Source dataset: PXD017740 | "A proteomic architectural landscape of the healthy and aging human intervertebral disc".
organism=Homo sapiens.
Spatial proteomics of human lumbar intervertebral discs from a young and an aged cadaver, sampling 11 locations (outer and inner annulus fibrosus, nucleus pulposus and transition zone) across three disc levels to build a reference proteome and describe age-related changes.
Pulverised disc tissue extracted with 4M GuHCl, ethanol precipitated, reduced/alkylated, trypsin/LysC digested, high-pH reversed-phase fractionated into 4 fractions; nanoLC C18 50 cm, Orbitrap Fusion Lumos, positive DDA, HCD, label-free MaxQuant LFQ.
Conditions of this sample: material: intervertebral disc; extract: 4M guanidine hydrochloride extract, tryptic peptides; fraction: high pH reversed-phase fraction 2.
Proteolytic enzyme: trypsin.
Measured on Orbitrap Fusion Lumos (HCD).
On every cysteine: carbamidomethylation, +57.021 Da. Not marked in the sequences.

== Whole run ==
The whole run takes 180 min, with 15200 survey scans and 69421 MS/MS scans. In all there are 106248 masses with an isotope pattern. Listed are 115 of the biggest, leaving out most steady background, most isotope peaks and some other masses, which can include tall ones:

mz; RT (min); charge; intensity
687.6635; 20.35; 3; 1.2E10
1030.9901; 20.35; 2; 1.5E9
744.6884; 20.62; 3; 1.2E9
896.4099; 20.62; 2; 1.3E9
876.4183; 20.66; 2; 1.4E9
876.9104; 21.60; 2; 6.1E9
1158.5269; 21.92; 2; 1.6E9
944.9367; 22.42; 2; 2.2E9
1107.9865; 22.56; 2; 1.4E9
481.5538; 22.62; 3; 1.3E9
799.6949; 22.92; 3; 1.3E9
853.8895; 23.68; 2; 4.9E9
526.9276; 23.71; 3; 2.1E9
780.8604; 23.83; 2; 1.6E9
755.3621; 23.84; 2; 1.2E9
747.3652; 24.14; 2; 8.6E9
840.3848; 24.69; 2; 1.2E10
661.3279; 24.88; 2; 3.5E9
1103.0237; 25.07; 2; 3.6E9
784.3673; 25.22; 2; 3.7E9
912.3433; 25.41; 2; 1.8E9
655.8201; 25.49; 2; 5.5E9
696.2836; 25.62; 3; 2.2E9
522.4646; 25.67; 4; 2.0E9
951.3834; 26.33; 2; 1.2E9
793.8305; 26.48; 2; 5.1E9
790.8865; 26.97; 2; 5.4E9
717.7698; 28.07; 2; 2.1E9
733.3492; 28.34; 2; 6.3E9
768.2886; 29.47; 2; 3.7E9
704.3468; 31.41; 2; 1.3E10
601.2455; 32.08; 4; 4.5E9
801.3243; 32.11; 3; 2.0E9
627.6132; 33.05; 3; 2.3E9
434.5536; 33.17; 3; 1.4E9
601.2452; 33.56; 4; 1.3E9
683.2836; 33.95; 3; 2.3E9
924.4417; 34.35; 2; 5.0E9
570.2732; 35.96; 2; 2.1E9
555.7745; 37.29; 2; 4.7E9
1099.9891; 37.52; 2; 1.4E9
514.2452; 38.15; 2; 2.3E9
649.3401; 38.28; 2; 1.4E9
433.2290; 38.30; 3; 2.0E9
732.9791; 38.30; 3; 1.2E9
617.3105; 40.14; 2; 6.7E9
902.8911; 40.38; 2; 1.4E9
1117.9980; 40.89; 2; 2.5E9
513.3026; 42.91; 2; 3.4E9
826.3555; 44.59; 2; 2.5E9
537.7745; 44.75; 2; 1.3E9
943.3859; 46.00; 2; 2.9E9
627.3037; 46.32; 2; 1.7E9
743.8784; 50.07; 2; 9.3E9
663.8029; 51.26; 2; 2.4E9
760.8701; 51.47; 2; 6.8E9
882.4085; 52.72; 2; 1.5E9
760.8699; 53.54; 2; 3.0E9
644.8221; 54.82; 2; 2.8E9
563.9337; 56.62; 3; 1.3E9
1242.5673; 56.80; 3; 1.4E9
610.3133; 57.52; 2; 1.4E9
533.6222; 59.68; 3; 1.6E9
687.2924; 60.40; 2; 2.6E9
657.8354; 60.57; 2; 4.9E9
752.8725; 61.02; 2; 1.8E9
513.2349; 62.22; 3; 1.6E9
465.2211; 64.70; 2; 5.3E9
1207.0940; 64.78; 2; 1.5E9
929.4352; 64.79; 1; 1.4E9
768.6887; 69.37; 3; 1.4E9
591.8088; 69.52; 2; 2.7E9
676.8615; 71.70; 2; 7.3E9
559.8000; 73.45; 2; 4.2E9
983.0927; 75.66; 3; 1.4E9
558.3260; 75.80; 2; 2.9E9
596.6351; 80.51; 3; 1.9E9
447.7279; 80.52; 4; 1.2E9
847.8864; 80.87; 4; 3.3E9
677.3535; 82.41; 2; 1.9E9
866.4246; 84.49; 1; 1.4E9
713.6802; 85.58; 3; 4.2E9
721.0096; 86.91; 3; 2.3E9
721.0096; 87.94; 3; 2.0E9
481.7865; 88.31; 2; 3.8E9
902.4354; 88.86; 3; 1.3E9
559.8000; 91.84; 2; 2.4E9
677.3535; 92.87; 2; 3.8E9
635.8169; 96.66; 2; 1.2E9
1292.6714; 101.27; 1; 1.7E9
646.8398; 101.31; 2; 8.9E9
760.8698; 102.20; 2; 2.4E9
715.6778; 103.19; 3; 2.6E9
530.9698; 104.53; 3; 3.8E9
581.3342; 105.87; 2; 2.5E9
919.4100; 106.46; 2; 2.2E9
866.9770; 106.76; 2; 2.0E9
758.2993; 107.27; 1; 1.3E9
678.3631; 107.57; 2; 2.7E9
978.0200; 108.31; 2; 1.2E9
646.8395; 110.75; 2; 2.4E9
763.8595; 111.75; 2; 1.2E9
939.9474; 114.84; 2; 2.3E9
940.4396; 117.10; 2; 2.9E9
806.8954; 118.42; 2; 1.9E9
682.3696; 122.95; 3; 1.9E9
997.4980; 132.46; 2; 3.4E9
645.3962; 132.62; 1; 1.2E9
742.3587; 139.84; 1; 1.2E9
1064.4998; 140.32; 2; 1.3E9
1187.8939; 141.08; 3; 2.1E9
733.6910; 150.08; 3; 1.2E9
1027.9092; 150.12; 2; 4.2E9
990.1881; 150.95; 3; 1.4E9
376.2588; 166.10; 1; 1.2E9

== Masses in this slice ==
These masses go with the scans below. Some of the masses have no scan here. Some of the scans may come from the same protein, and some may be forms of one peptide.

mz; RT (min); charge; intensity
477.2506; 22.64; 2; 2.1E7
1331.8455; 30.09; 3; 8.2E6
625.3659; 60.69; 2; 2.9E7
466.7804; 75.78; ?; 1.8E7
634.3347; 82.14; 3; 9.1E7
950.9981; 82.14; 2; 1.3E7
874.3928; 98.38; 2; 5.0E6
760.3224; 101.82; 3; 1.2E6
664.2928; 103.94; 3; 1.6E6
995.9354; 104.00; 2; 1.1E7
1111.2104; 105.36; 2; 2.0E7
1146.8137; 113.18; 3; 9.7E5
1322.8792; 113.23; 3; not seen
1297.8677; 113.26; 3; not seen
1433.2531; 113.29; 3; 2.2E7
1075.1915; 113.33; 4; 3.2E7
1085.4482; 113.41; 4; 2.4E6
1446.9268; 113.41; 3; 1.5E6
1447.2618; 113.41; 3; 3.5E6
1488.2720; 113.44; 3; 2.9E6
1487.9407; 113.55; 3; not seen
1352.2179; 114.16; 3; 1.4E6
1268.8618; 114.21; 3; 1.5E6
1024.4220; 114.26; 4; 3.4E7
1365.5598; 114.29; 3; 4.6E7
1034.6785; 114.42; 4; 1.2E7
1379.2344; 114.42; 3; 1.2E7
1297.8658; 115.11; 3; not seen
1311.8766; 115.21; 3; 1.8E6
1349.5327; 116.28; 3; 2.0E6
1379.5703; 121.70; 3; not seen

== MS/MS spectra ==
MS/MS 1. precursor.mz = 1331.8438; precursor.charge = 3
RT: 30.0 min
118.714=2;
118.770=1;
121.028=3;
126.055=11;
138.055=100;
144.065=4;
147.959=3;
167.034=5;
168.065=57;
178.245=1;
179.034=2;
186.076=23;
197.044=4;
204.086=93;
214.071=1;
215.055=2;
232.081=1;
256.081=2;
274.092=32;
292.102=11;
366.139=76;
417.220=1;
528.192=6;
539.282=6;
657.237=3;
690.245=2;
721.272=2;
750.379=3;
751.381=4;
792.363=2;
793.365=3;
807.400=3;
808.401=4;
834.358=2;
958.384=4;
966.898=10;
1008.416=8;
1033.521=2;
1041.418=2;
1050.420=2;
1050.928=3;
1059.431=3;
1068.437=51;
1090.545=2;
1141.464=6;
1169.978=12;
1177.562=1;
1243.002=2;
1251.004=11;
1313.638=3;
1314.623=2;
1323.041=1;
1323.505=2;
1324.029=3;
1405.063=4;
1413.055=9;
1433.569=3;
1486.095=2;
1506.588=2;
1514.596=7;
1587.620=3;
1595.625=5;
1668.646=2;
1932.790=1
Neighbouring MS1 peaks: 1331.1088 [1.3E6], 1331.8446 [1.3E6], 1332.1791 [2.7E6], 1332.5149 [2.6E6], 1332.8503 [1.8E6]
What each peak is: {"y4": 417.220, "b6": 721.272, "b7": 834.358, "ox HexNAc fragment": 138.055, "ox HexNAc fragment": 144.065, "ox HexNAc-2H2O": 168.065, "ox HexNAc-H2O": 186.076, "ox HexNAc": 204.086, "ox NeuAc-H2O": 274.092, "ox NeuAc": 292.102, "ox HexHexNAc": 366.139, "ox Hex2HexNAc": 528.192, "ox HexHexNAcNeuAc": 657.237, "Y0^2": 966.898, "Y1^2": 1068.437, "Y1+Fuc^2": 1141.464, "Y2^2": 1169.978, "Y2+Fuc^2": 1243.002, "Y3^2": 1251.004, "Y5^2": 1413.055, "Y0": 1932.790}
Peptide call: HEEGHMLN(HexNAc4Hex5Fuc1NeuAc1)CTCFGQGR isolated at M+1
Match confidence: highly likely, 90%
Protein: Fibronectin (FN1, P02751)

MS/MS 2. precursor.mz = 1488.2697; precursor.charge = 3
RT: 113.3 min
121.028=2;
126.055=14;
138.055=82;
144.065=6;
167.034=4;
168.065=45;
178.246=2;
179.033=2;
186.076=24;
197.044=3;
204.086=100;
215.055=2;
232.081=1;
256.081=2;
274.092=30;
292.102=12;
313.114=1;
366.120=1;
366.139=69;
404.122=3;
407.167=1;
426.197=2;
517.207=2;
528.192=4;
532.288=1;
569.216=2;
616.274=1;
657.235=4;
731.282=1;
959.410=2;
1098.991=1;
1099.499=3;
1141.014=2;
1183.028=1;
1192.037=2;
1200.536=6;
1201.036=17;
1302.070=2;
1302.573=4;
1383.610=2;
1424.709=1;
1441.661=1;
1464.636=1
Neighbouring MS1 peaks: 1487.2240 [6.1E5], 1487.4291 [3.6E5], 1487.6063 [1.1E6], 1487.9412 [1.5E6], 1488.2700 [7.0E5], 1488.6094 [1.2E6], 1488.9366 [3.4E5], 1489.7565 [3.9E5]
What each peak is: {"y4": 532.288, "b3": 404.122, "b4": 517.207, "b5": 616.274, "b8": 959.410, "ox HexNAc fragment": 138.055, "ox HexNAc fragment": 144.065, "ox HexNAc-2H2O": 168.065, "ox HexNAc-H2O": 186.076, "ox HexNAc": 204.086, "ox HexHexNAc": 366.139, "ox Hex2HexNAc": 528.192, "Y0^2": 1098.991, "Y1^2": 1200.536, "Y2^2": 1302.070, "Y2^2 13C": 1302.573}
Peptide call: DQCIVDDITYNVNDTFHK plus an N-glycan near 2264 Da; its composition is open, taking the precursor as the M+2 isotope peak
Match confidence: highly likely, 90%
Protein: Fibronectin (FN1, P02751)

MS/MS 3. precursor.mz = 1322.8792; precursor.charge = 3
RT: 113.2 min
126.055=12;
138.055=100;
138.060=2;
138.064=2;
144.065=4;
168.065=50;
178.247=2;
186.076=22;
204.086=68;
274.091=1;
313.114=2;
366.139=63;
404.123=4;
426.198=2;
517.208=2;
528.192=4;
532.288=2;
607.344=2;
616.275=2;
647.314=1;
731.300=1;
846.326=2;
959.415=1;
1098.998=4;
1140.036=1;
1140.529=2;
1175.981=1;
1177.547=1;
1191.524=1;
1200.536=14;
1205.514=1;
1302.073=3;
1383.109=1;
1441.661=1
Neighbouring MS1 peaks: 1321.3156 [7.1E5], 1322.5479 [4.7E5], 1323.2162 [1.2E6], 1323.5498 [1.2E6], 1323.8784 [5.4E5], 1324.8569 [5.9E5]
What each peak is: {"y4": 532.288, "y5": 647.314, "b3": 404.123, "b4": 517.208, "b5": 616.275, "b6": 731.300, "b7": 846.326, "b8": 959.415, "b10-18": 1205.514, "ox HexNAc fragment": 138.055, "ox HexNAc fragment": 144.065, "ox HexNAc-2H2O": 168.065, "ox HexNAc-H2O": 186.076, "ox HexNAc": 204.086, "ox HexHexNAc": 366.139, "ox Hex2HexNAc": 528.192, "Y0^2": 1098.998, "Y1^2": 1200.536, "Y2^2": 1302.073, "Y3^2": 1383.109}
Peptide call: DQCIVDDITYNVNDTFHK with an N-glycan of about 1769 Da, composition not settled, taking the precursor as the M+1 isotope peak
Match confidence: highly likely, 90%
Protein: Fibronectin (FN1, P02751)

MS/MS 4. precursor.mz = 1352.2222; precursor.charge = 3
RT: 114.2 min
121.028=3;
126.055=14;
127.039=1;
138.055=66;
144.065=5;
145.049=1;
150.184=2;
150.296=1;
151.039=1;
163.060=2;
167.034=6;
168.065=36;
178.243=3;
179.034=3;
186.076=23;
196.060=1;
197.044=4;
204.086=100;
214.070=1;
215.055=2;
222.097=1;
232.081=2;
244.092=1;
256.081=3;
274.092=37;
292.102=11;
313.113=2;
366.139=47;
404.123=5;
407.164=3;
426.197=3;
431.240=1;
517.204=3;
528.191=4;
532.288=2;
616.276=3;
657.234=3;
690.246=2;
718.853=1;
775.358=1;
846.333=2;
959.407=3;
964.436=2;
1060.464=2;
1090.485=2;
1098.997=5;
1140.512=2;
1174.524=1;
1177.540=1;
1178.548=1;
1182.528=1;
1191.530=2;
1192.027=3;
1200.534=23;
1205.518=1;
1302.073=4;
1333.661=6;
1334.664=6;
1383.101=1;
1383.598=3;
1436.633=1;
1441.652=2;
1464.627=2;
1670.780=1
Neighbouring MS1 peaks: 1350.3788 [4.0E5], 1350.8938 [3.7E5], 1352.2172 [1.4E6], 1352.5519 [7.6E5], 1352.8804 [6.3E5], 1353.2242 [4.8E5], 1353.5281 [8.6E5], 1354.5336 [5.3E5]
What each peak is: {"y3": 431.240, "y4": 532.288, "b2": 244.092, "b3": 404.123, "b4": 517.204, "b5": 616.276, "b7": 846.333, "b8": 959.407, "b9": 1060.464, "b12": 1436.633, "y11-18": 1333.661, "b10-18": 1205.518, "ox HexNAc fragment": 138.055, "ox HexNAc fragment": 144.065, "ox HexNAc-2H2O": 168.065, "ox HexNAc-H2O": 186.076, "ox HexNAc": 204.086, "ox HexHexNAc": 366.139, "ox Hex2HexNAc": 528.191, "Y0^2": 1098.997, "Y1^2": 1200.534, "Y2^2": 1302.073, "Y3^2": 1383.101, "y11-18 13C": 1334.664, "Y3^2 13C": 1383.598}
Peptide call: DQCIVDDITYNVNDTFHK, glycosylated (about 1858 Da of glycan, composition uncertain)
Match confidence: highly likely, 90%
Protein: Fibronectin (FN1, P02751)

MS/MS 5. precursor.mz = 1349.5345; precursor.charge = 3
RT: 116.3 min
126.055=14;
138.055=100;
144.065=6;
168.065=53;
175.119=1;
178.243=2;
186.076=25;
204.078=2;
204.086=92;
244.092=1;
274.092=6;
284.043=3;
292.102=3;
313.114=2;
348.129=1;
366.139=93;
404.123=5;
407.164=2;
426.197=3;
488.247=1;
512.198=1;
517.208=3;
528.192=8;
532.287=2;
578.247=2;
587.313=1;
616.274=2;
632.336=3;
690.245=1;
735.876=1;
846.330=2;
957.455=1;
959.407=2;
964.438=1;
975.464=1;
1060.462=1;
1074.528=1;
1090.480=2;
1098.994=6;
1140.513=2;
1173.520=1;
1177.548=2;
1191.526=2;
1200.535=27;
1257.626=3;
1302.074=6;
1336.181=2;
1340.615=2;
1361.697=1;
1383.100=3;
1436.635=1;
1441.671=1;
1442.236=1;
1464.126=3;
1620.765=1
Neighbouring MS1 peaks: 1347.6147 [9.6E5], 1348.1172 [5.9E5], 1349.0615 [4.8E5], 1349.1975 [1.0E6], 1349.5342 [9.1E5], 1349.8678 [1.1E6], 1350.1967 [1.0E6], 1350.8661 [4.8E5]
What each peak is: {"y4": 532.287, "b2": 244.092, "b3": 404.123, "b4": 517.208, "b5": 616.274, "b7": 846.330, "b8": 959.407, "b9": 1060.462, "b12": 1436.635, "ox HexNAc fragment": 138.055, "ox HexNAc fragment": 144.065, "ox HexNAc-2H2O": 168.065, "ox HexNAc-H2O": 186.076, "ox HexNAc": 204.086, "ox HexHexNAc": 366.139, "ox HexHexNAcFuc": 512.198, "ox Hex2HexNAc": 528.192, "Y0^2": 1098.994, "Y1^2": 1200.535, "Y2^2": 1302.074, "Y3^2": 1383.100, "Y4^2": 1464.126}
Peptide call: DQCIVDDITYNVNDTFHK, glycosylated (about 1849 Da of glycan, composition uncertain), taking the precursor as the M+1 isotope peak
Match confidence: highly likely, 90%
Protein: Fibronectin (FN1, P02751)

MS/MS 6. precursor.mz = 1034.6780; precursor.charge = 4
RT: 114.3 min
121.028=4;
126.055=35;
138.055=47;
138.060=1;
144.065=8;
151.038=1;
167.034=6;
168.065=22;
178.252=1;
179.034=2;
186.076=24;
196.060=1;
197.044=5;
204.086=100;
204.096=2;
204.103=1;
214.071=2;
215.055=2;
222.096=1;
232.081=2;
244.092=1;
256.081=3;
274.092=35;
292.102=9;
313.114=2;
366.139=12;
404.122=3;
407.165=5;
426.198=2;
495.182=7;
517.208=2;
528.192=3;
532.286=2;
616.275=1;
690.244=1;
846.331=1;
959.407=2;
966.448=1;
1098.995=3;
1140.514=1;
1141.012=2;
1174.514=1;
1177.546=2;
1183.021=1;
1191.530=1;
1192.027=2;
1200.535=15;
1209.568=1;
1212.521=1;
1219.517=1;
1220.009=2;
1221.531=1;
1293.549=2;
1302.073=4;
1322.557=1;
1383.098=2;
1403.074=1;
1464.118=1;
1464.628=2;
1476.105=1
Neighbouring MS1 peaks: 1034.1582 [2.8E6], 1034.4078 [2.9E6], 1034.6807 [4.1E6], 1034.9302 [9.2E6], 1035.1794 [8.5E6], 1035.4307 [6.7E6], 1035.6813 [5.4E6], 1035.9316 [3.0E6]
What each peak is: {"y4": 532.286, "b2": 244.092, "b3": 404.122, "b4": 517.208, "b5": 616.275, "b7": 846.331, "b8": 959.407, "ox HexNAc fragment": 138.055, "ox HexNAc fragment": 144.065, "ox HexNAc-2H2O": 168.065, "ox HexNAc-H2O": 186.076, "ox HexNAc": 204.086, "ox NeuAc-H2O": 274.092, "ox NeuAc": 292.102, "ox HexHexNAc": 366.139, "ox Hex2HexNAc": 528.192, "Y0^2": 1098.995, "Y1^2": 1200.535, "Y2^2": 1302.073, "Y3^2": 1383.098, "Y4^2": 1464.118, "Y4^2 13C": 1464.628}
Peptide call: DQCIVDDITYNVNDTFHK plus an N-glycan near 1939 Da; its composition is open
Match confidence: highly likely, 90%
Protein: Fibronectin (FN1, P02751)

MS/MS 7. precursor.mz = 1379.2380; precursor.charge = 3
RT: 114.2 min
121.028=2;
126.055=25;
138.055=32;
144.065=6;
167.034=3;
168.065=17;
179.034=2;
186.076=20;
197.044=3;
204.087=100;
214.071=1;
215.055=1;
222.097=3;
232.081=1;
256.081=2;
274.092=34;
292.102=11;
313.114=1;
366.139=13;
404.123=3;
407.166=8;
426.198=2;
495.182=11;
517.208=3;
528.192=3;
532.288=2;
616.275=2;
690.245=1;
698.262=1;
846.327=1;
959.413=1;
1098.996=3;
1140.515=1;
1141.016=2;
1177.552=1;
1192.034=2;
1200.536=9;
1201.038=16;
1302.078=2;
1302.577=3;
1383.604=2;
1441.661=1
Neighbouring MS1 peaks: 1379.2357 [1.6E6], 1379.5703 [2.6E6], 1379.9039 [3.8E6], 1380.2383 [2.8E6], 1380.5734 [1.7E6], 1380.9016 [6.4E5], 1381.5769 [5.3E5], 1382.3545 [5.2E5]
What each peak is: {"y4": 532.288, "b3": 404.123, "b4": 517.208, "b5": 616.275, "b7": 846.327, "b8": 959.413, "ox HexNAc fragment": 138.055, "ox HexNAc fragment": 144.065, "ox HexNAc-2H2O": 168.065, "ox HexNAc-H2O": 186.076, "ox HexNAc": 204.087, "ox NeuAc-H2O": 274.092, "ox NeuAc": 292.102, "ox HexHexNAc": 366.139, "ox Hex2HexNAc": 528.192, "Y0^2": 1098.996, "Y1^2": 1200.536, "Y2^2": 1302.078, "Y1^2 13C": 1201.038, "Y2^2 13C": 1302.577}
Peptide call: DQCIVDDITYNVNDTFHK carrying about 1939 Da of N-glycan of unsettled composition
Match confidence: highly likely, 90%
Protein: Fibronectin (FN1, P02751)

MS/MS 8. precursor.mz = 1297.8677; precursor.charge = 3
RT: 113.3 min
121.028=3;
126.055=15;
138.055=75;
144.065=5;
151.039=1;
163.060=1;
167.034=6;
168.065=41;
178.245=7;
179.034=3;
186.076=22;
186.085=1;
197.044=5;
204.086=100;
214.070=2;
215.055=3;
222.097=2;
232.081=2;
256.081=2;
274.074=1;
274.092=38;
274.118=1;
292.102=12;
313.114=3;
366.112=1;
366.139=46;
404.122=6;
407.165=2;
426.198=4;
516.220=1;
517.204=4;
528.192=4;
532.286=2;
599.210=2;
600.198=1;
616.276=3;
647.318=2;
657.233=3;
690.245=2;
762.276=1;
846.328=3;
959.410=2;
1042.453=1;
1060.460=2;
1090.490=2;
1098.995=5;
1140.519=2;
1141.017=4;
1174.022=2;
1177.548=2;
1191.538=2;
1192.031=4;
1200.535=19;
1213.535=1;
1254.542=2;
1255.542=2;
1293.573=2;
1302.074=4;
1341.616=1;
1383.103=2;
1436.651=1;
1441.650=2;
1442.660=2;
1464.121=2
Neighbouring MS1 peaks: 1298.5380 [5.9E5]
What each peak is: {"y4": 532.286, "y5": 647.318, "b3": 404.122, "b4": 517.204, "b5": 616.276, "b7": 846.328, "b8": 959.410, "b9": 1060.460, "b12": 1436.651, "b9-18": 1042.453, "ox HexNAc fragment": 138.055, "ox HexNAc fragment": 144.065, "ox HexNAc-2H2O": 168.065, "ox HexNAc-H2O": 186.076, "ox HexNAc": 204.086, "ox NeuAc-H2O": 274.092, "ox NeuAc": 292.102, "ox HexHexNAc": 366.139, "ox Hex2HexNAc": 528.192, "ox HexHexNAcNeuAc": 657.233, "Y0^2": 1098.995, "Y1^2": 1200.535, "Y2^2": 1302.074, "Y3^2": 1383.103, "Y4^2": 1464.121}
Peptide call: DQCIVDDITYNVNDTFHK carrying about 1695 Da of N-glycan of unsettled composition
Match confidence: highly likely, 90%
Protein: Fibronectin (FN1, P02751)

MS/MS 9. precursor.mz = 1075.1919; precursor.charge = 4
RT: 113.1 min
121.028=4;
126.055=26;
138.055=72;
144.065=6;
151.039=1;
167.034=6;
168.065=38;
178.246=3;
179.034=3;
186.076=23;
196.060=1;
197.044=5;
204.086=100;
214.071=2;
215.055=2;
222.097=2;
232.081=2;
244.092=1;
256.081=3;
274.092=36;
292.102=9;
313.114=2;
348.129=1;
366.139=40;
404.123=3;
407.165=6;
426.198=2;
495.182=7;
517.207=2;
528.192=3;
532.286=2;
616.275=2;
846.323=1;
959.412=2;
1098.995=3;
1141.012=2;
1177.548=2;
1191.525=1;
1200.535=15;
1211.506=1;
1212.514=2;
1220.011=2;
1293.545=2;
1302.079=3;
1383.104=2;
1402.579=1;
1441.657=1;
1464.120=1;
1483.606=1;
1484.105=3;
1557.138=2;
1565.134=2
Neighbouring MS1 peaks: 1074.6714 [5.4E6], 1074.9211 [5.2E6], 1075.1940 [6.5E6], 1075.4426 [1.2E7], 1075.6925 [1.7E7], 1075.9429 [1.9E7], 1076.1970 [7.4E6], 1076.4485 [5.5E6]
What each peak is: {"y4": 532.286, "b2": 244.092, "b3": 404.123, "b4": 517.207, "b5": 616.275, "b7": 846.323, "b8": 959.412, "ox HexNAc fragment": 138.055, "ox HexNAc fragment": 144.065, "ox HexNAc-2H2O": 168.065, "ox HexNAc-H2O": 186.076, "ox HexNAc": 204.086, "ox NeuAc-H2O": 274.092, "ox NeuAc": 292.102, "ox HexHexNAc": 366.139, "ox Hex2HexNAc": 528.192, "Y0^2": 1098.995, "Y1^2": 1200.535, "Y2^2": 1302.079, "Y3^2": 1383.104, "Y4^2": 1464.120}
Peptide call: DQCIVDDITYNVNDTFHK with an N-glycan of about 2101 Da, composition not settled
Match confidence: highly likely, 90%
Protein: Fibronectin (FN1, P02751)

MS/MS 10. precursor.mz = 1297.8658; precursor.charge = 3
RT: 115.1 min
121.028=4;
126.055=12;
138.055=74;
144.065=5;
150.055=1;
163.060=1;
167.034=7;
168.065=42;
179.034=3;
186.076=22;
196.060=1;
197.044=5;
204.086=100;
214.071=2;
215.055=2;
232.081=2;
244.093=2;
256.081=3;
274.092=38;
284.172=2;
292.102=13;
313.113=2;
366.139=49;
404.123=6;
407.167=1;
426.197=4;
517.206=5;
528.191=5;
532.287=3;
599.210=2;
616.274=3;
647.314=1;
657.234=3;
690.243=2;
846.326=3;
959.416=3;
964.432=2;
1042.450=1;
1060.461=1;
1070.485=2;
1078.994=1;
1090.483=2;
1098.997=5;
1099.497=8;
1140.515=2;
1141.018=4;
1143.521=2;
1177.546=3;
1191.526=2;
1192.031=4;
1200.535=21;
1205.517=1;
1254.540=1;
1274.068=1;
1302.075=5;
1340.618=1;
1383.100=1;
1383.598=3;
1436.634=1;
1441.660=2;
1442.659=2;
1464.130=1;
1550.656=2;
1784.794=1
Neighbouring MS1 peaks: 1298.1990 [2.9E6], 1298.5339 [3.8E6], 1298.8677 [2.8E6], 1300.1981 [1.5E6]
What each peak is: {"y2": 284.172, "y4": 532.287, "y5": 647.314, "b2": 244.093, "b3": 404.123, "b4": 517.206, "b5": 616.274, "b7": 846.326, "b8": 959.416, "b9": 1060.461, "b12": 1436.634, "b9-18": 1042.450, "b10-18": 1205.517, "ox HexNAc fragment": 138.055, "ox HexNAc fragment": 144.065, "ox HexNAc-2H2O": 168.065, "ox HexNAc-H2O": 186.076, "ox HexNAc": 204.086, "ox NeuAc-H2O": 274.092, "ox NeuAc": 292.102, "ox HexHexNAc": 366.139, "ox Hex2HexNAc": 528.191, "ox HexHexNAcNeuAc": 657.234, "Y0^2": 1098.997, "Y1^2": 1200.535, "Y2^2": 1302.075, "Y3^2": 1383.100, "Y4^2": 1464.130, "Y0^2 13C": 1099.497, "Y3^2 13C": 1383.598}
Peptide call: DQCIVDDITYNVNDTFHK, glycosylated (about 1695 Da of glycan, composition uncertain)
Match confidence: highly likely, 90%
Protein: Fibronectin (FN1, P02751)

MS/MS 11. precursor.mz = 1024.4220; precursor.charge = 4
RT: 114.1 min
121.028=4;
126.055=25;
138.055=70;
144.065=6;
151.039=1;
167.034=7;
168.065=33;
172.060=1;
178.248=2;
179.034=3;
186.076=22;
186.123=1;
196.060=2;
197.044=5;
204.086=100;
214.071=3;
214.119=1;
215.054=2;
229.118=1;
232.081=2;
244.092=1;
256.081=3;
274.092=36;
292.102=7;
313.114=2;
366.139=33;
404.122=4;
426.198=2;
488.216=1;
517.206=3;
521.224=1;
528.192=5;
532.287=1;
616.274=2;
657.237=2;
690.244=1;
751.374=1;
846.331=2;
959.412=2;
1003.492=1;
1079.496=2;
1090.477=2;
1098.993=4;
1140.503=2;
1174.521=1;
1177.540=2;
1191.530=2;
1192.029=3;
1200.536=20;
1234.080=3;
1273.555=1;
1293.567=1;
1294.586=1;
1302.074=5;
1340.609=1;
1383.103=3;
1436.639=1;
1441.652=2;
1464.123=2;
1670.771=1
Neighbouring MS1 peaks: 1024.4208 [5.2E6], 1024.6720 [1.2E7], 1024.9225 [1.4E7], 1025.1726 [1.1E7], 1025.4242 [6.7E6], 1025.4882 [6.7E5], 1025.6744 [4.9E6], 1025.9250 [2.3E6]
What each peak is: {"y4": 532.287, "b2": 244.092, "b3": 404.122, "b4": 517.206, "b5": 616.274, "b7": 846.331, "b8": 959.412, "b12": 1436.639, "ox HexNAc fragment": 138.055, "ox HexNAc fragment": 144.065, "ox HexNAc-2H2O": 168.065, "ox HexNAc-H2O": 186.076, "ox HexNAc": 204.086, "ox NeuAc-H2O": 274.092, "ox NeuAc": 292.102, "ox HexHexNAc": 366.139, "ox Hex2HexNAc": 528.192, "ox HexHexNAcNeuAc": 657.237, "Y0^2": 1098.993, "Y1^2": 1200.536, "Y1+Fuc^2": 1273.555, "Y2^2": 1302.074, "Y3^2": 1383.103, "Y4^2": 1464.123, "int NV-28": 186.123, "int NV": 214.119, "int DI": 229.118, "int CIVD": 488.216}
Peptide call: DQCIVDDITYNVN(HexNAc4Hex4Fuc1NeuAc1)DTFHK
Match confidence: highly likely, 90%
Protein: Fibronectin (FN1, P02751)

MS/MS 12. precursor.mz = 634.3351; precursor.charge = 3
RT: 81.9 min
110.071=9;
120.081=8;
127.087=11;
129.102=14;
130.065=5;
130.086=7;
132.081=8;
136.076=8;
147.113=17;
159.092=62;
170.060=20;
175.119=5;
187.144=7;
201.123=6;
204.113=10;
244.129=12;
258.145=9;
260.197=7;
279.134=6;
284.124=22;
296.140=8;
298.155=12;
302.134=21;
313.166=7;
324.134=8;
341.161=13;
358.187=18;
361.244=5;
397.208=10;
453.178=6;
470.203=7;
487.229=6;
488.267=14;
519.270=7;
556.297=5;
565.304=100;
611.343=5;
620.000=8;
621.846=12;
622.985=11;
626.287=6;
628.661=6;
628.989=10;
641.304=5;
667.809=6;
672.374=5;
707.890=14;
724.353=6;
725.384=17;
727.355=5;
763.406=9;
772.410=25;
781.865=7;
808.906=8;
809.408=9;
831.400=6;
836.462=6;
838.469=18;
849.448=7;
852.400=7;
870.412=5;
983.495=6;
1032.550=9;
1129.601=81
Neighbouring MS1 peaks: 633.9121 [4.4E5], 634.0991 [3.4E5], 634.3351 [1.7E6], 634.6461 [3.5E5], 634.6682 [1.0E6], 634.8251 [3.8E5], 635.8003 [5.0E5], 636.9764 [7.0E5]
What each peak is: {"y1": 147.113, "y2": 260.197, "y3": 361.244, "y5": 611.343, "y6": 725.384, "y7": 838.469, "y8^2": 488.267, "y9": 1032.550, "y10": 1129.601, "y10^2": 565.304, "y11^2": 621.846, "y12^2": 672.374, "y13^2": 707.890, "b2": 358.187, "b3": 487.229, "y1-18": 129.102, "y1-17": 130.086, "y10-18^2": 556.297, "y14-18^2": 763.406, "y15-17^2": 849.448, "b2-17": 341.161, "b3-17": 470.203, "b5-18": 641.304, "parent-17^3": 628.661, "int EAT-18": 284.124, "int EAT": 302.134, "int PGHLN": 519.270, "Imm-H": 110.071, "Imm-Y": 136.076, "Imm-W": 159.092}
Peptide call: WK(carb)EATIPGHLNSYTIK
Match confidence: more likely than not, 80%
Competing matches: (carb)-WKEATIPGHLNSYTIK [less likely, 5%]
Protein: Fibronectin (FN1, P02751)

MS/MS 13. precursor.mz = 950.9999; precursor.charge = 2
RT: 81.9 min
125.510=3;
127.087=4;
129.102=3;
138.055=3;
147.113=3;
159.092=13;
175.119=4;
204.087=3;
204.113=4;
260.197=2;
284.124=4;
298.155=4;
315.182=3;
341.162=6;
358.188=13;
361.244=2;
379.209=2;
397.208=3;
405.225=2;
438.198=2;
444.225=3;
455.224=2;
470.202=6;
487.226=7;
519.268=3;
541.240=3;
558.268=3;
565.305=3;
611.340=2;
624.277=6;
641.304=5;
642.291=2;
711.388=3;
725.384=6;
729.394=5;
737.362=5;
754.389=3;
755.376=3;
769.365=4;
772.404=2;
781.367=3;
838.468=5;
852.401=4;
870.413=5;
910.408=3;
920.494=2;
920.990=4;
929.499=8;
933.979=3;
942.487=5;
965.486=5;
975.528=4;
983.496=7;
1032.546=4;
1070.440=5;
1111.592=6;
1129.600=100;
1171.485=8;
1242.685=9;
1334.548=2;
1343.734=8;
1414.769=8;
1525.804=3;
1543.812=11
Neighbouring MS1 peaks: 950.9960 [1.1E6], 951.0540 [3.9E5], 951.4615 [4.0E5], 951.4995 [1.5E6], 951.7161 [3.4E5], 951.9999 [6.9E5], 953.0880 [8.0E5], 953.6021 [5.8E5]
What each peak is: {"y1": 147.113, "y2": 260.197, "y3": 361.244, "y5": 611.340, "y6": 725.384, "y7": 838.468, "y8": 975.528, "y9": 1032.546, "y10": 1129.600, "y10^2": 565.305, "y11": 1242.685, "y12": 1343.734, "y13": 1414.769, "y14": 1543.812, "b2": 358.188, "b3": 487.226, "b4": 558.268, "b6": 772.404, "y1-18": 129.102, "y10-18": 1111.592, "y14-18": 1525.804, "b2-17": 341.162, "b3-17": 470.202, "b4-17": 541.240, "b5-18": 641.304, "b5-17": 642.291, "b6-18": 754.389, "b6-17": 755.376, "b8-17^2": 455.224, "parent-17^2": 942.487, "int IPGH": 405.225, "int PGHLN": 519.268, "Imm-W": 159.092}
Peptide call: WK(carb)EATIPGHLNSYTIK
Match confidence: highly likely, 85%
Competing matches: (carb)-WKEATIPGHLNSYTIK [less likely, 5%]
Protein: Fibronectin (FN1, P02751)

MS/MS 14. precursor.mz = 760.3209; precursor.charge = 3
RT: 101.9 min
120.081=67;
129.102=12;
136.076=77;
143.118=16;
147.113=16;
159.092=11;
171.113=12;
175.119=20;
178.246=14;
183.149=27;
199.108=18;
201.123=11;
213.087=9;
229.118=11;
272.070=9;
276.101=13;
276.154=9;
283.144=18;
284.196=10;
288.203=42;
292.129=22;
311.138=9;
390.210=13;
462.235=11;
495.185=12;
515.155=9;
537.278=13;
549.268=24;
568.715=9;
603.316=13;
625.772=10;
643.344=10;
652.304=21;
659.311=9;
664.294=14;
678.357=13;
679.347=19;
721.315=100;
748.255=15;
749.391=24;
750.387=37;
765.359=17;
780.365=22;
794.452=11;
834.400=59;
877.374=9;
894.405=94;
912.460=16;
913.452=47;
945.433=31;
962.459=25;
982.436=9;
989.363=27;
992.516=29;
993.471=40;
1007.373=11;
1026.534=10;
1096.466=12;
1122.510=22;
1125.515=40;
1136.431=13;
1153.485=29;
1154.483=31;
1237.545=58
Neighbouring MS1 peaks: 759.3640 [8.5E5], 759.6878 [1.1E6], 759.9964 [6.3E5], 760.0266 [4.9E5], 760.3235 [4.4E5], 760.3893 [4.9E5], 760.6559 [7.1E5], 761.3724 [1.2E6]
What each peak is: {"y1": 147.113, "y2": 276.154, "y3": 462.235, "y4": 549.268, "y5": 664.294, "y6": 721.315, "y7": 834.400, "y8": 962.459, "y9": 1125.515, "b6": 748.255, "b9": 1007.373, "y1-18": 129.102, "y8-17": 945.433, "b2-17": 272.070, "b4-17": 515.155, "b9-18": 989.363, "b10-18": 1136.431, "Imm-F": 120.081, "Imm-Y": 136.076, "Imm-W": 159.092}
Peptide call: QCQDSETGTFYQIGDSWEK
Match confidence: almost certain, 99%
Protein: Fibronectin (FN1, P02751)

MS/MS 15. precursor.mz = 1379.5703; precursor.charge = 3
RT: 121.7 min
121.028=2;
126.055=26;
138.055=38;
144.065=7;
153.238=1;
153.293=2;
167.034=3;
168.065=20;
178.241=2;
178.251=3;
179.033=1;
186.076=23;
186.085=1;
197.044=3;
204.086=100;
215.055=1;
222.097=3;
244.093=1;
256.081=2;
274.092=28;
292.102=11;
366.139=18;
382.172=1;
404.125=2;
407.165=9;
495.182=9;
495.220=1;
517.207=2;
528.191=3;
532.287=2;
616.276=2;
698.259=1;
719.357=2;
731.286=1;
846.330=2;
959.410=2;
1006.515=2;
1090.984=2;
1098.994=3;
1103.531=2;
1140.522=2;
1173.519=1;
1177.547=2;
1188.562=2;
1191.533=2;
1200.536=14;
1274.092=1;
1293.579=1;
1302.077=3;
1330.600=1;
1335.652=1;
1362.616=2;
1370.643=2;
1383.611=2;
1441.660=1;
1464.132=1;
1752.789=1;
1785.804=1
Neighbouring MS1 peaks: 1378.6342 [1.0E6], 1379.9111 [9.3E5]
What each peak is: {"y4": 532.287, "b2": 244.093, "b3": 404.125, "b4": 517.207, "b5": 616.276, "b7": 846.330, "b8": 959.410, "ox HexNAc fragment": 138.055, "ox HexNAc fragment": 144.065, "ox HexNAc-2H2O": 168.065, "ox HexNAc-H2O": 186.076, "ox HexNAc": 204.086, "ox HexHexNAc": 366.139, "ox Hex2HexNAc": 528.191, "Y0^2": 1098.994, "Y1^2": 1200.536, "Y2^2": 1302.077, "Y4^2": 1464.132}
Peptide call: DQCIVDDITYNVNDTFHK, glycosylated (about 1940 Da of glycan, composition uncertain)
Match confidence: highly likely, 90%
Protein: Fibronectin (FN1, P02751)

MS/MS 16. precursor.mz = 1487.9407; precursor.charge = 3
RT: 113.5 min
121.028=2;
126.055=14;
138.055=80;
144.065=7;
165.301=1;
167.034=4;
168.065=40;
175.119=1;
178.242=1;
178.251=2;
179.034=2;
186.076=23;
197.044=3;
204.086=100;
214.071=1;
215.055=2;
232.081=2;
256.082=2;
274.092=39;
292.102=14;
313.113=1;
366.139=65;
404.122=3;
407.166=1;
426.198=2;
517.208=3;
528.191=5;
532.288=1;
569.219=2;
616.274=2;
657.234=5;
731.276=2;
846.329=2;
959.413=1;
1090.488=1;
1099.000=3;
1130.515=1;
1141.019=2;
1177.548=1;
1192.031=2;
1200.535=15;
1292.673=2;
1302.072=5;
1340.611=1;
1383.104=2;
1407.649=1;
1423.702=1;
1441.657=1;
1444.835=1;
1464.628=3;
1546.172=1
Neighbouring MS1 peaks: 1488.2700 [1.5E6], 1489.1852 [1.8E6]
What each peak is: {"y4": 532.288, "b3": 404.122, "b4": 517.208, "b5": 616.274, "b7": 846.329, "b8": 959.413, "ox HexNAc fragment": 138.055, "ox HexNAc fragment": 144.065, "ox HexNAc-2H2O": 168.065, "ox HexNAc-H2O": 186.076, "ox HexNAc": 204.086, "ox HexHexNAc": 366.139, "ox Hex2HexNAc": 528.191, "Y0^2": 1099.000, "Y1^2": 1200.535, "Y2^2": 1302.072, "Y3^2": 1383.104}
Peptide call: DQCIVDDITYNVNDTFHK carrying about 2264 Da of N-glycan of unsettled composition, taking the precursor as the M+1 isotope peak
Match confidence: highly likely, 90%
Protein: Fibronectin (FN1, P02751)

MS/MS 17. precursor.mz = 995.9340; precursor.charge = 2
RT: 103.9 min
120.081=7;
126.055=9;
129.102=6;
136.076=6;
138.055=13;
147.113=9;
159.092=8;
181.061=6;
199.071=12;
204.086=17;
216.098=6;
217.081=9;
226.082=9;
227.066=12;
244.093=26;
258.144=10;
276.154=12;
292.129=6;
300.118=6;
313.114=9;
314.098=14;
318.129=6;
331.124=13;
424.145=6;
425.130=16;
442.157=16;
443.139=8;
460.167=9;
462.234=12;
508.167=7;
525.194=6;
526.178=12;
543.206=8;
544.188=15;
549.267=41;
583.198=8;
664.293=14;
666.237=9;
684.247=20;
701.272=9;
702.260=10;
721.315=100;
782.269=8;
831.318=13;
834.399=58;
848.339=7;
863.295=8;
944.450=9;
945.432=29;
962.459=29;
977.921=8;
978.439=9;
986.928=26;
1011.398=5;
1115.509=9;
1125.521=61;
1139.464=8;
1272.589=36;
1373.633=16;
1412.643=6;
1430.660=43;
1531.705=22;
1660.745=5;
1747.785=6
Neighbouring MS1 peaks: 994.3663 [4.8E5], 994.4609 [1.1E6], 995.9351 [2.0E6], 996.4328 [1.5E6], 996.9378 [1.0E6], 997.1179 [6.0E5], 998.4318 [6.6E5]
Compared with scan 14, the neutral mass is about 288.09 Da lighter. Shared peaks include scan 14's y2, y3, y4, y5, y6, y7, y8 and y9. Shifted by that mass: scan 14's b6 to 460.167 (b4 here).
What each peak is: {"y1": 147.113, "y2": 276.154, "y3": 462.234, "y4": 549.267, "y5": 664.293, "y6": 721.315, "y7": 834.399, "y8": 962.459, "y9": 1125.521, "y10": 1272.589, "y11": 1373.633, "y12": 1430.660, "y13": 1531.705, "y14": 1660.745, "y15": 1747.785, "b2": 244.093, "b3": 331.124, "b4": 460.167, "y1-18": 129.102, "y2-18": 258.144, "y8-18": 944.450, "y8-17": 945.432, "y12-18": 1412.643, "b2-18": 226.082, "b2-17": 227.066, "b3-18": 313.114, "b3-17": 314.098, "b4-18": 442.157, "b4-17": 443.139, "b5-18": 543.206, "b5-17": 544.188, "b7-18": 701.272, "b7-17": 702.260, "b8-18": 848.339, "b9-18": 1011.398, "b10-18": 1139.464, "a2": 216.098, "parent-18^2": 986.928, "int SE-18": 199.071, "int SE": 217.081, "int YQ": 292.129, "int SET-18": 300.118, "int SET": 318.129, "Imm-F": 120.081, "Imm-Y": 136.076, "Imm-W": 159.092}
Peptide call: QDSETGTFYQIGDSWEK
Match confidence: almost certain, 99%
Protein: Fibronectin (FN1, P02751)

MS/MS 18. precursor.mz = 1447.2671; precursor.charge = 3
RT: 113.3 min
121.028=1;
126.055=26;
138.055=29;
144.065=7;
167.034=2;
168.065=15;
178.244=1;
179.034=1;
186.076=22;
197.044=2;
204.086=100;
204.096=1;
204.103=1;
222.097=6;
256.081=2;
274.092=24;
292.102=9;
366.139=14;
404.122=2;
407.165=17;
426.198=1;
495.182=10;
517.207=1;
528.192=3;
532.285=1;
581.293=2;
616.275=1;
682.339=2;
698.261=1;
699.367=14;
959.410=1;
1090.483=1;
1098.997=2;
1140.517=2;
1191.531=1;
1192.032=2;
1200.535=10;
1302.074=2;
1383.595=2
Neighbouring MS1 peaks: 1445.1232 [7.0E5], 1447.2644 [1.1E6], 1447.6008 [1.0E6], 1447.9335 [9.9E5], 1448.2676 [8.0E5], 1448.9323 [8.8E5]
What each peak is: {"y4": 532.285, "b3": 404.122, "b4": 517.207, "b5": 616.275, "b8": 959.410, "ox HexNAc fragment": 138.055, "ox HexNAc fragment": 144.065, "ox HexNAc-2H2O": 168.065, "ox HexNAc-H2O": 186.076, "ox HexNAc": 204.086, "ox HexHexNAc": 366.139, "ox Hex2HexNAc": 528.192, "Y0^2": 1098.997, "Y1^2": 1200.535, "Y2^2": 1302.074}
Peptide call: DQCIVDDITYNVNDTFHK plus an N-glycan near 2143 Da; its composition is open
Match confidence: highly likely, 90%
Protein: Fibronectin (FN1, P02751)

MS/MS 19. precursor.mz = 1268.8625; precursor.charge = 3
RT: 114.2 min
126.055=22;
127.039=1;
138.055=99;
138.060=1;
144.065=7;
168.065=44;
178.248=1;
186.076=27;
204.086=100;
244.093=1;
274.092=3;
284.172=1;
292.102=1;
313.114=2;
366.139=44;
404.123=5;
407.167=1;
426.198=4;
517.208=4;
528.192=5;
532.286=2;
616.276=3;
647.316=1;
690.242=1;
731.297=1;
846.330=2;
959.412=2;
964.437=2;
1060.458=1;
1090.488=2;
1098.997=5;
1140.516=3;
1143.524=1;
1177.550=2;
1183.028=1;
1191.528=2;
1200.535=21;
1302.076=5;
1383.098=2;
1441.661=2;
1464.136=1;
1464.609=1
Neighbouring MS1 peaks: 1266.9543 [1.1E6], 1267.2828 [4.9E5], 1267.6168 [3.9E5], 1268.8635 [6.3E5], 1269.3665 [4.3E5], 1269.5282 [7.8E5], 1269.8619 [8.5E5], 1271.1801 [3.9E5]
What each peak is: {"y2": 284.172, "y4": 532.286, "y5": 647.316, "b2": 244.093, "b3": 404.123, "b4": 517.208, "b5": 616.276, "b6": 731.297, "b7": 846.330, "b8": 959.412, "b9": 1060.458, "ox HexNAc fragment": 138.055, "ox HexNAc fragment": 144.065, "ox HexNAc-2H2O": 168.065, "ox HexNAc-H2O": 186.076, "ox HexNAc": 204.086, "ox HexHexNAc": 366.139, "ox Hex2HexNAc": 528.192, "Y0^2": 1098.997, "Y1^2": 1200.535, "Y2^2": 1302.076, "Y3^2": 1383.098, "Y4^2": 1464.136}
Peptide call: DQCIVDDITYNVNDTFHK, glycosylated (about 1607 Da of glycan, composition uncertain), taking the precursor as the M+1 isotope peak
Match confidence: highly likely, 90%
Protein: Fibronectin (FN1, P02751)

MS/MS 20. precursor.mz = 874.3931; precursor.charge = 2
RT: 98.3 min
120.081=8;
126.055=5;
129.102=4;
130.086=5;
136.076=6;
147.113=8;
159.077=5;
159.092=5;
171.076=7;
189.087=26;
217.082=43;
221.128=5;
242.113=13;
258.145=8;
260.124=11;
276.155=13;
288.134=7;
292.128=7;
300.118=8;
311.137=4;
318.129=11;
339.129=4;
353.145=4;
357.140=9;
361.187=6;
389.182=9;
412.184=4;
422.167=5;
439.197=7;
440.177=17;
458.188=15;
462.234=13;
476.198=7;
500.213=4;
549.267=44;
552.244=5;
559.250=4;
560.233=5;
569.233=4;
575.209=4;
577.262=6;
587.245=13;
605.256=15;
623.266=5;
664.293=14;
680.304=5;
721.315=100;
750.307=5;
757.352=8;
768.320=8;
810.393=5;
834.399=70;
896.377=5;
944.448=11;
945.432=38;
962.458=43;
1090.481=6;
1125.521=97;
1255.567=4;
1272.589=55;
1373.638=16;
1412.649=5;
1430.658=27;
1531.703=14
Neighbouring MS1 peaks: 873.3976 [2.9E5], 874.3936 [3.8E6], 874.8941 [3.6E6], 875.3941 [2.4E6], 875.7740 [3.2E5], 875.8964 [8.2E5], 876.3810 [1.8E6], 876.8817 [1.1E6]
Against scan 17, this peptide measures about 243.08 Da lighter. Shared peaks include scan 17's y6, y7, y8, y9, y10, y11, y12 and y13. Moved by the same mass: scan 17's b4 to 217.082 (b2 here).
What each peak is: {"y1": 147.113, "y2": 276.155, "y3": 462.234, "y4": 549.267, "y5": 664.293, "y6": 721.315, "y7": 834.399, "y8": 962.458, "y9": 1125.521, "y10": 1272.589, "y11": 1373.638, "y12": 1430.658, "y13": 1531.703, "b2": 217.082, "b3": 318.129, "b5": 476.198, "b6": 623.266, "y1-18": 129.102, "y1-17": 130.086, "y2-18": 258.145, "y8-18": 944.448, "y8-17": 945.432, "y10-17": 1255.567, "y12-18": 1412.649, "y13-18^2": 757.352, "b3-18": 300.118, "b4-18": 357.140, "b5-18": 458.188, "b6-18": 605.256, "b7-18": 768.320, "b8-18": 896.377, "a2": 189.087, "int TG": 159.077, "int TGT-18": 242.113, "int TGT": 260.124, "int YQ": 292.128, "int FY": 311.137, "int TFY": 412.184, "int FYQ": 439.197, "Imm-F": 120.081, "Imm-Y": 136.076, "Imm-W": 159.092}
Peptide call: SETGTFYQIGDSWEK
Match confidence: almost certain, 99%
Protein: Fibronectin (FN1, P02751)

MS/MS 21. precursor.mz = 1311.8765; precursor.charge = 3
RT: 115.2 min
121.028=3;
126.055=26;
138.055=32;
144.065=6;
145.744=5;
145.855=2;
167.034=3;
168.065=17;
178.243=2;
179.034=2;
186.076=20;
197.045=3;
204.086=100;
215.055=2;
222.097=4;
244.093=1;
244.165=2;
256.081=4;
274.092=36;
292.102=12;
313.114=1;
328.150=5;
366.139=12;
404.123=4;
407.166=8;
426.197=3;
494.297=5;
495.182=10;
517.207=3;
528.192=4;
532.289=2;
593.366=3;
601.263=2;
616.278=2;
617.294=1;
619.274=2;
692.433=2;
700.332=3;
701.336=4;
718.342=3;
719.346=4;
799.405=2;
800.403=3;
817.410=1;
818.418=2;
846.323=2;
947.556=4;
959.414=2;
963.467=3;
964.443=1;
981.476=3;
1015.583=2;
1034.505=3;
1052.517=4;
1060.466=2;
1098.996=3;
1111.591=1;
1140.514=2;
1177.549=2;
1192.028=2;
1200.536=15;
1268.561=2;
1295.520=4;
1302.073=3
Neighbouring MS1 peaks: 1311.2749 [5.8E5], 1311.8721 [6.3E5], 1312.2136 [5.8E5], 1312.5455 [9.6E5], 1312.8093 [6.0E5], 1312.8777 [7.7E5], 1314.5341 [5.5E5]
What each peak is: {"y4": 532.289, "b2": 244.093, "b3": 404.123, "b4": 517.207, "b5": 616.278, "b7": 846.323, "b8": 959.414, "b9": 1060.466, "ox HexNAc fragment": 138.055, "ox HexNAc fragment": 144.065, "ox HexNAc-2H2O": 168.065, "ox HexNAc-H2O": 186.076, "ox HexNAc": 204.086, "ox HexHexNAc": 366.139, "ox Hex2HexNAc": 528.192, "Y0^2": 1098.996, "Y1^2": 1200.536, "Y2^2": 1302.073}
Peptide call: DQCIVDDITYNVNDTFHK plus an N-glycan near 1737 Da; its composition is open
Match confidence: highly likely, 90%
Protein: Fibronectin (FN1, P02751)

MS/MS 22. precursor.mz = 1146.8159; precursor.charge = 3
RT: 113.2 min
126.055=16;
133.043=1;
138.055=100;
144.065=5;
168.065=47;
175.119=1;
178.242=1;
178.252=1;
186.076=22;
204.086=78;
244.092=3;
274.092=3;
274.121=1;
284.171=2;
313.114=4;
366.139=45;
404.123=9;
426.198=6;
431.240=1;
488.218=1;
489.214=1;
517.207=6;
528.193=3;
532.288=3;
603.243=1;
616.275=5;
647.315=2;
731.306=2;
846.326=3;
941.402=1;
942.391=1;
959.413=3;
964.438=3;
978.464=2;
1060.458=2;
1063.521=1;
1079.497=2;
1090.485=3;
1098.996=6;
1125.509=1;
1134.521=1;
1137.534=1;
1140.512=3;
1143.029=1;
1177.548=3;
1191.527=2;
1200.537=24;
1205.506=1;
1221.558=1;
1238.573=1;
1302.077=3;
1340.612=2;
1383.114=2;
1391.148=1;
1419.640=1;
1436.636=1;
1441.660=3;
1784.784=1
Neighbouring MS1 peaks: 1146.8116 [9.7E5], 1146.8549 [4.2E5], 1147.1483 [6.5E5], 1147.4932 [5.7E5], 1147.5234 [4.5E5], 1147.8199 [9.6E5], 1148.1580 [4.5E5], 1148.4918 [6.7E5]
What each peak is: {"y2": 284.171, "y3": 431.240, "y4": 532.288, "y5": 647.315, "y9": 1137.534, "y10": 1238.573, "b2": 244.092, "b3": 404.123, "b4": 517.207, "b5": 616.275, "b6": 731.306, "b7": 846.326, "b8": 959.413, "b9": 1060.458, "b12": 1436.636, "y10-17": 1221.558, "b8-18": 941.402, "b8-17": 942.391, "b10-18": 1205.506, "a4": 489.214, "ox HexNAc fragment": 138.055, "ox HexNAc fragment": 144.065, "ox HexNAc-2H2O": 168.065, "ox HexNAc-H2O": 186.076, "ox HexNAc": 204.086, "ox HexHexNAc": 366.139, "ox Hex2HexNAc": 528.193, "Y0^2": 1098.996, "Y1^2": 1200.537, "Y2^2": 1302.077, "Y3^2": 1383.114, "int CI": 274.121, "int CIVD": 488.218, "Imm-C(cam)": 133.043}
Peptide call: DQCIVDDITYNVNDTFHK carrying about 1241 Da of N-glycan of unsettled composition
Match confidence: highly likely, 90%
Protein: Fibronectin (FN1, P02751)

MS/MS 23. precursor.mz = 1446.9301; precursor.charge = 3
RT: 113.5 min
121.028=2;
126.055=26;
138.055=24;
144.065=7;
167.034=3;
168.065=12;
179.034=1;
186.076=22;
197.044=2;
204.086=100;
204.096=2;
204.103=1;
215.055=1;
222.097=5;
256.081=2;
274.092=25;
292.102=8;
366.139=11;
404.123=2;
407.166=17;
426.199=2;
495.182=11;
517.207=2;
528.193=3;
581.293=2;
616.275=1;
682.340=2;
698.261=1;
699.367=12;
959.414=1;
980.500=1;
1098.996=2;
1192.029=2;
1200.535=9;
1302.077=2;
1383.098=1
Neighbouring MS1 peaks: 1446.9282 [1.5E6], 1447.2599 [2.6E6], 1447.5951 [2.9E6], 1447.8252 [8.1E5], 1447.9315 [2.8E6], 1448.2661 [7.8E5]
What each peak is: {"b3": 404.123, "b4": 517.207, "b5": 616.275, "b8": 959.414, "ox HexNAc fragment": 138.055, "ox HexNAc fragment": 144.065, "ox HexNAc-2H2O": 168.065, "ox HexNAc-H2O": 186.076, "ox HexNAc": 204.086, "ox NeuAc-H2O": 274.092, "ox NeuAc": 292.102, "ox HexHexNAc": 366.139, "ox Hex2HexNAc": 528.193, "Y0^2": 1098.996, "Y1^2": 1200.535, "Y2^2": 1302.077, "Y3^2": 1383.098}
Peptide call: DQCIVDDITYNVNDTFHK carrying about 2142 Da of N-glycan of unsettled composition
Match confidence: highly likely, 90%
Protein: Fibronectin (FN1, P02751)

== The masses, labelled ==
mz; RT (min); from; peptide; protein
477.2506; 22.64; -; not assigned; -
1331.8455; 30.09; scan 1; HEEGHMLN(HexNAc4Hex5Fuc1NeuAc1)CTCFGQGR isolated at M+1; FN1
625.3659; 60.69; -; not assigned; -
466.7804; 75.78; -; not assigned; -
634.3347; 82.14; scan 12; WK(carb)EATIPGHLNSYTIK (site uncertain); FN1
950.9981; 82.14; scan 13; WK(carb)EATIPGHLNSYTIK (site uncertain); FN1
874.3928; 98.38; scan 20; SETGTFYQIGDSWEK; FN1
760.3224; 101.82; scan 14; QCQDSETGTFYQIGDSWEK; FN1
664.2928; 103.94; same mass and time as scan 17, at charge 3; QDSETGTFYQIGDSWEK; FN1
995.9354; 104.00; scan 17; QDSETGTFYQIGDSWEK; FN1
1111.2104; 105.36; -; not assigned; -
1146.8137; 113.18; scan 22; DQCIVDDITYNVNDTFHK, glycosylated (about 1241 Da of glycan, composition uncertain); FN1
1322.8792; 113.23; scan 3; DQCIVDDITYNVNDTFHK plus an N-glycan near 1769 Da; its composition is open, taking the precursor as the M+1 isotope peak; FN1
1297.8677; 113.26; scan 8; DQCIVDDITYNVNDTFHK plus an N-glycan near 1695 Da; its composition is open; FN1
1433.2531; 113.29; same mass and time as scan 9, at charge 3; DQCIVDDITYNVNDTFHK carrying about 2101 Da of N-glycan of unsettled composition; FN1
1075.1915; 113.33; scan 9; DQCIVDDITYNVNDTFHK plus an N-glycan near 2101 Da; its composition is open; FN1
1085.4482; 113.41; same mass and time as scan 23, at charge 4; DQCIVDDITYNVNDTFHK plus an N-glycan near 2142 Da; its composition is open; FN1
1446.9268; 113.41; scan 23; DQCIVDDITYNVNDTFHK carrying about 2142 Da of N-glycan of unsettled composition; FN1
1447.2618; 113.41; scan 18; DQCIVDDITYNVNDTFHK plus an N-glycan near 2143 Da; its composition is open; FN1
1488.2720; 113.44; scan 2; DQCIVDDITYNVNDTFHK plus an N-glycan near 2264 Da; its composition is open, taking the precursor as the M+2 isotope peak; FN1
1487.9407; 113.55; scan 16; DQCIVDDITYNVNDTFHK with an N-glycan of about 2264 Da, composition not settled, taking the precursor as the M+1 isotope peak; FN1
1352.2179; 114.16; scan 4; DQCIVDDITYNVNDTFHK carrying about 1858 Da of N-glycan of unsettled composition; FN1
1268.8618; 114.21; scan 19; DQCIVDDITYNVNDTFHK, glycosylated (about 1607 Da of glycan, composition uncertain), taking the precursor as the M+1 isotope peak; FN1
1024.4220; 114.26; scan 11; DQCIVDDITYNVN(HexNAc4Hex4Fuc1NeuAc1)DTFHK; FN1
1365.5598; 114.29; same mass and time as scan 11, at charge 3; DQCIVDDITYNVN(HexNAc4Hex4Fuc1NeuAc1)DTFHK; FN1
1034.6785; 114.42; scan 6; DQCIVDDITYNVNDTFHK with an N-glycan of about 1939 Da, composition not settled; FN1
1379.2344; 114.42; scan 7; DQCIVDDITYNVNDTFHK plus an N-glycan near 1939 Da; its composition is open; FN1
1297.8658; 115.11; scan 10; DQCIVDDITYNVNDTFHK, glycosylated (about 1695 Da of glycan, composition uncertain); FN1
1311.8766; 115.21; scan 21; DQCIVDDITYNVNDTFHK carrying about 1737 Da of N-glycan of unsettled composition; FN1
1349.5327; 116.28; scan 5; DQCIVDDITYNVNDTFHK carrying about 1849 Da of N-glycan of unsettled composition, taking the precursor as the M+1 isotope peak; FN1
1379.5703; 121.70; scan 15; DQCIVDDITYNVNDTFHK with an N-glycan of about 1940 Da, composition not settled; FN1

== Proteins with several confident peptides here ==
- Scans 1, 2, 3, 4, 5, 6, 7, 8, 9, 10, 11, 12, 13, 14, 15, 16, 17, 18, 19, 20, 21, 22 and 23: 6 peptides of Fibronectin (FN1, P02751). These scans cover residues 516-533, 535-550, 560-578 and 654-669 of its 2477 residues.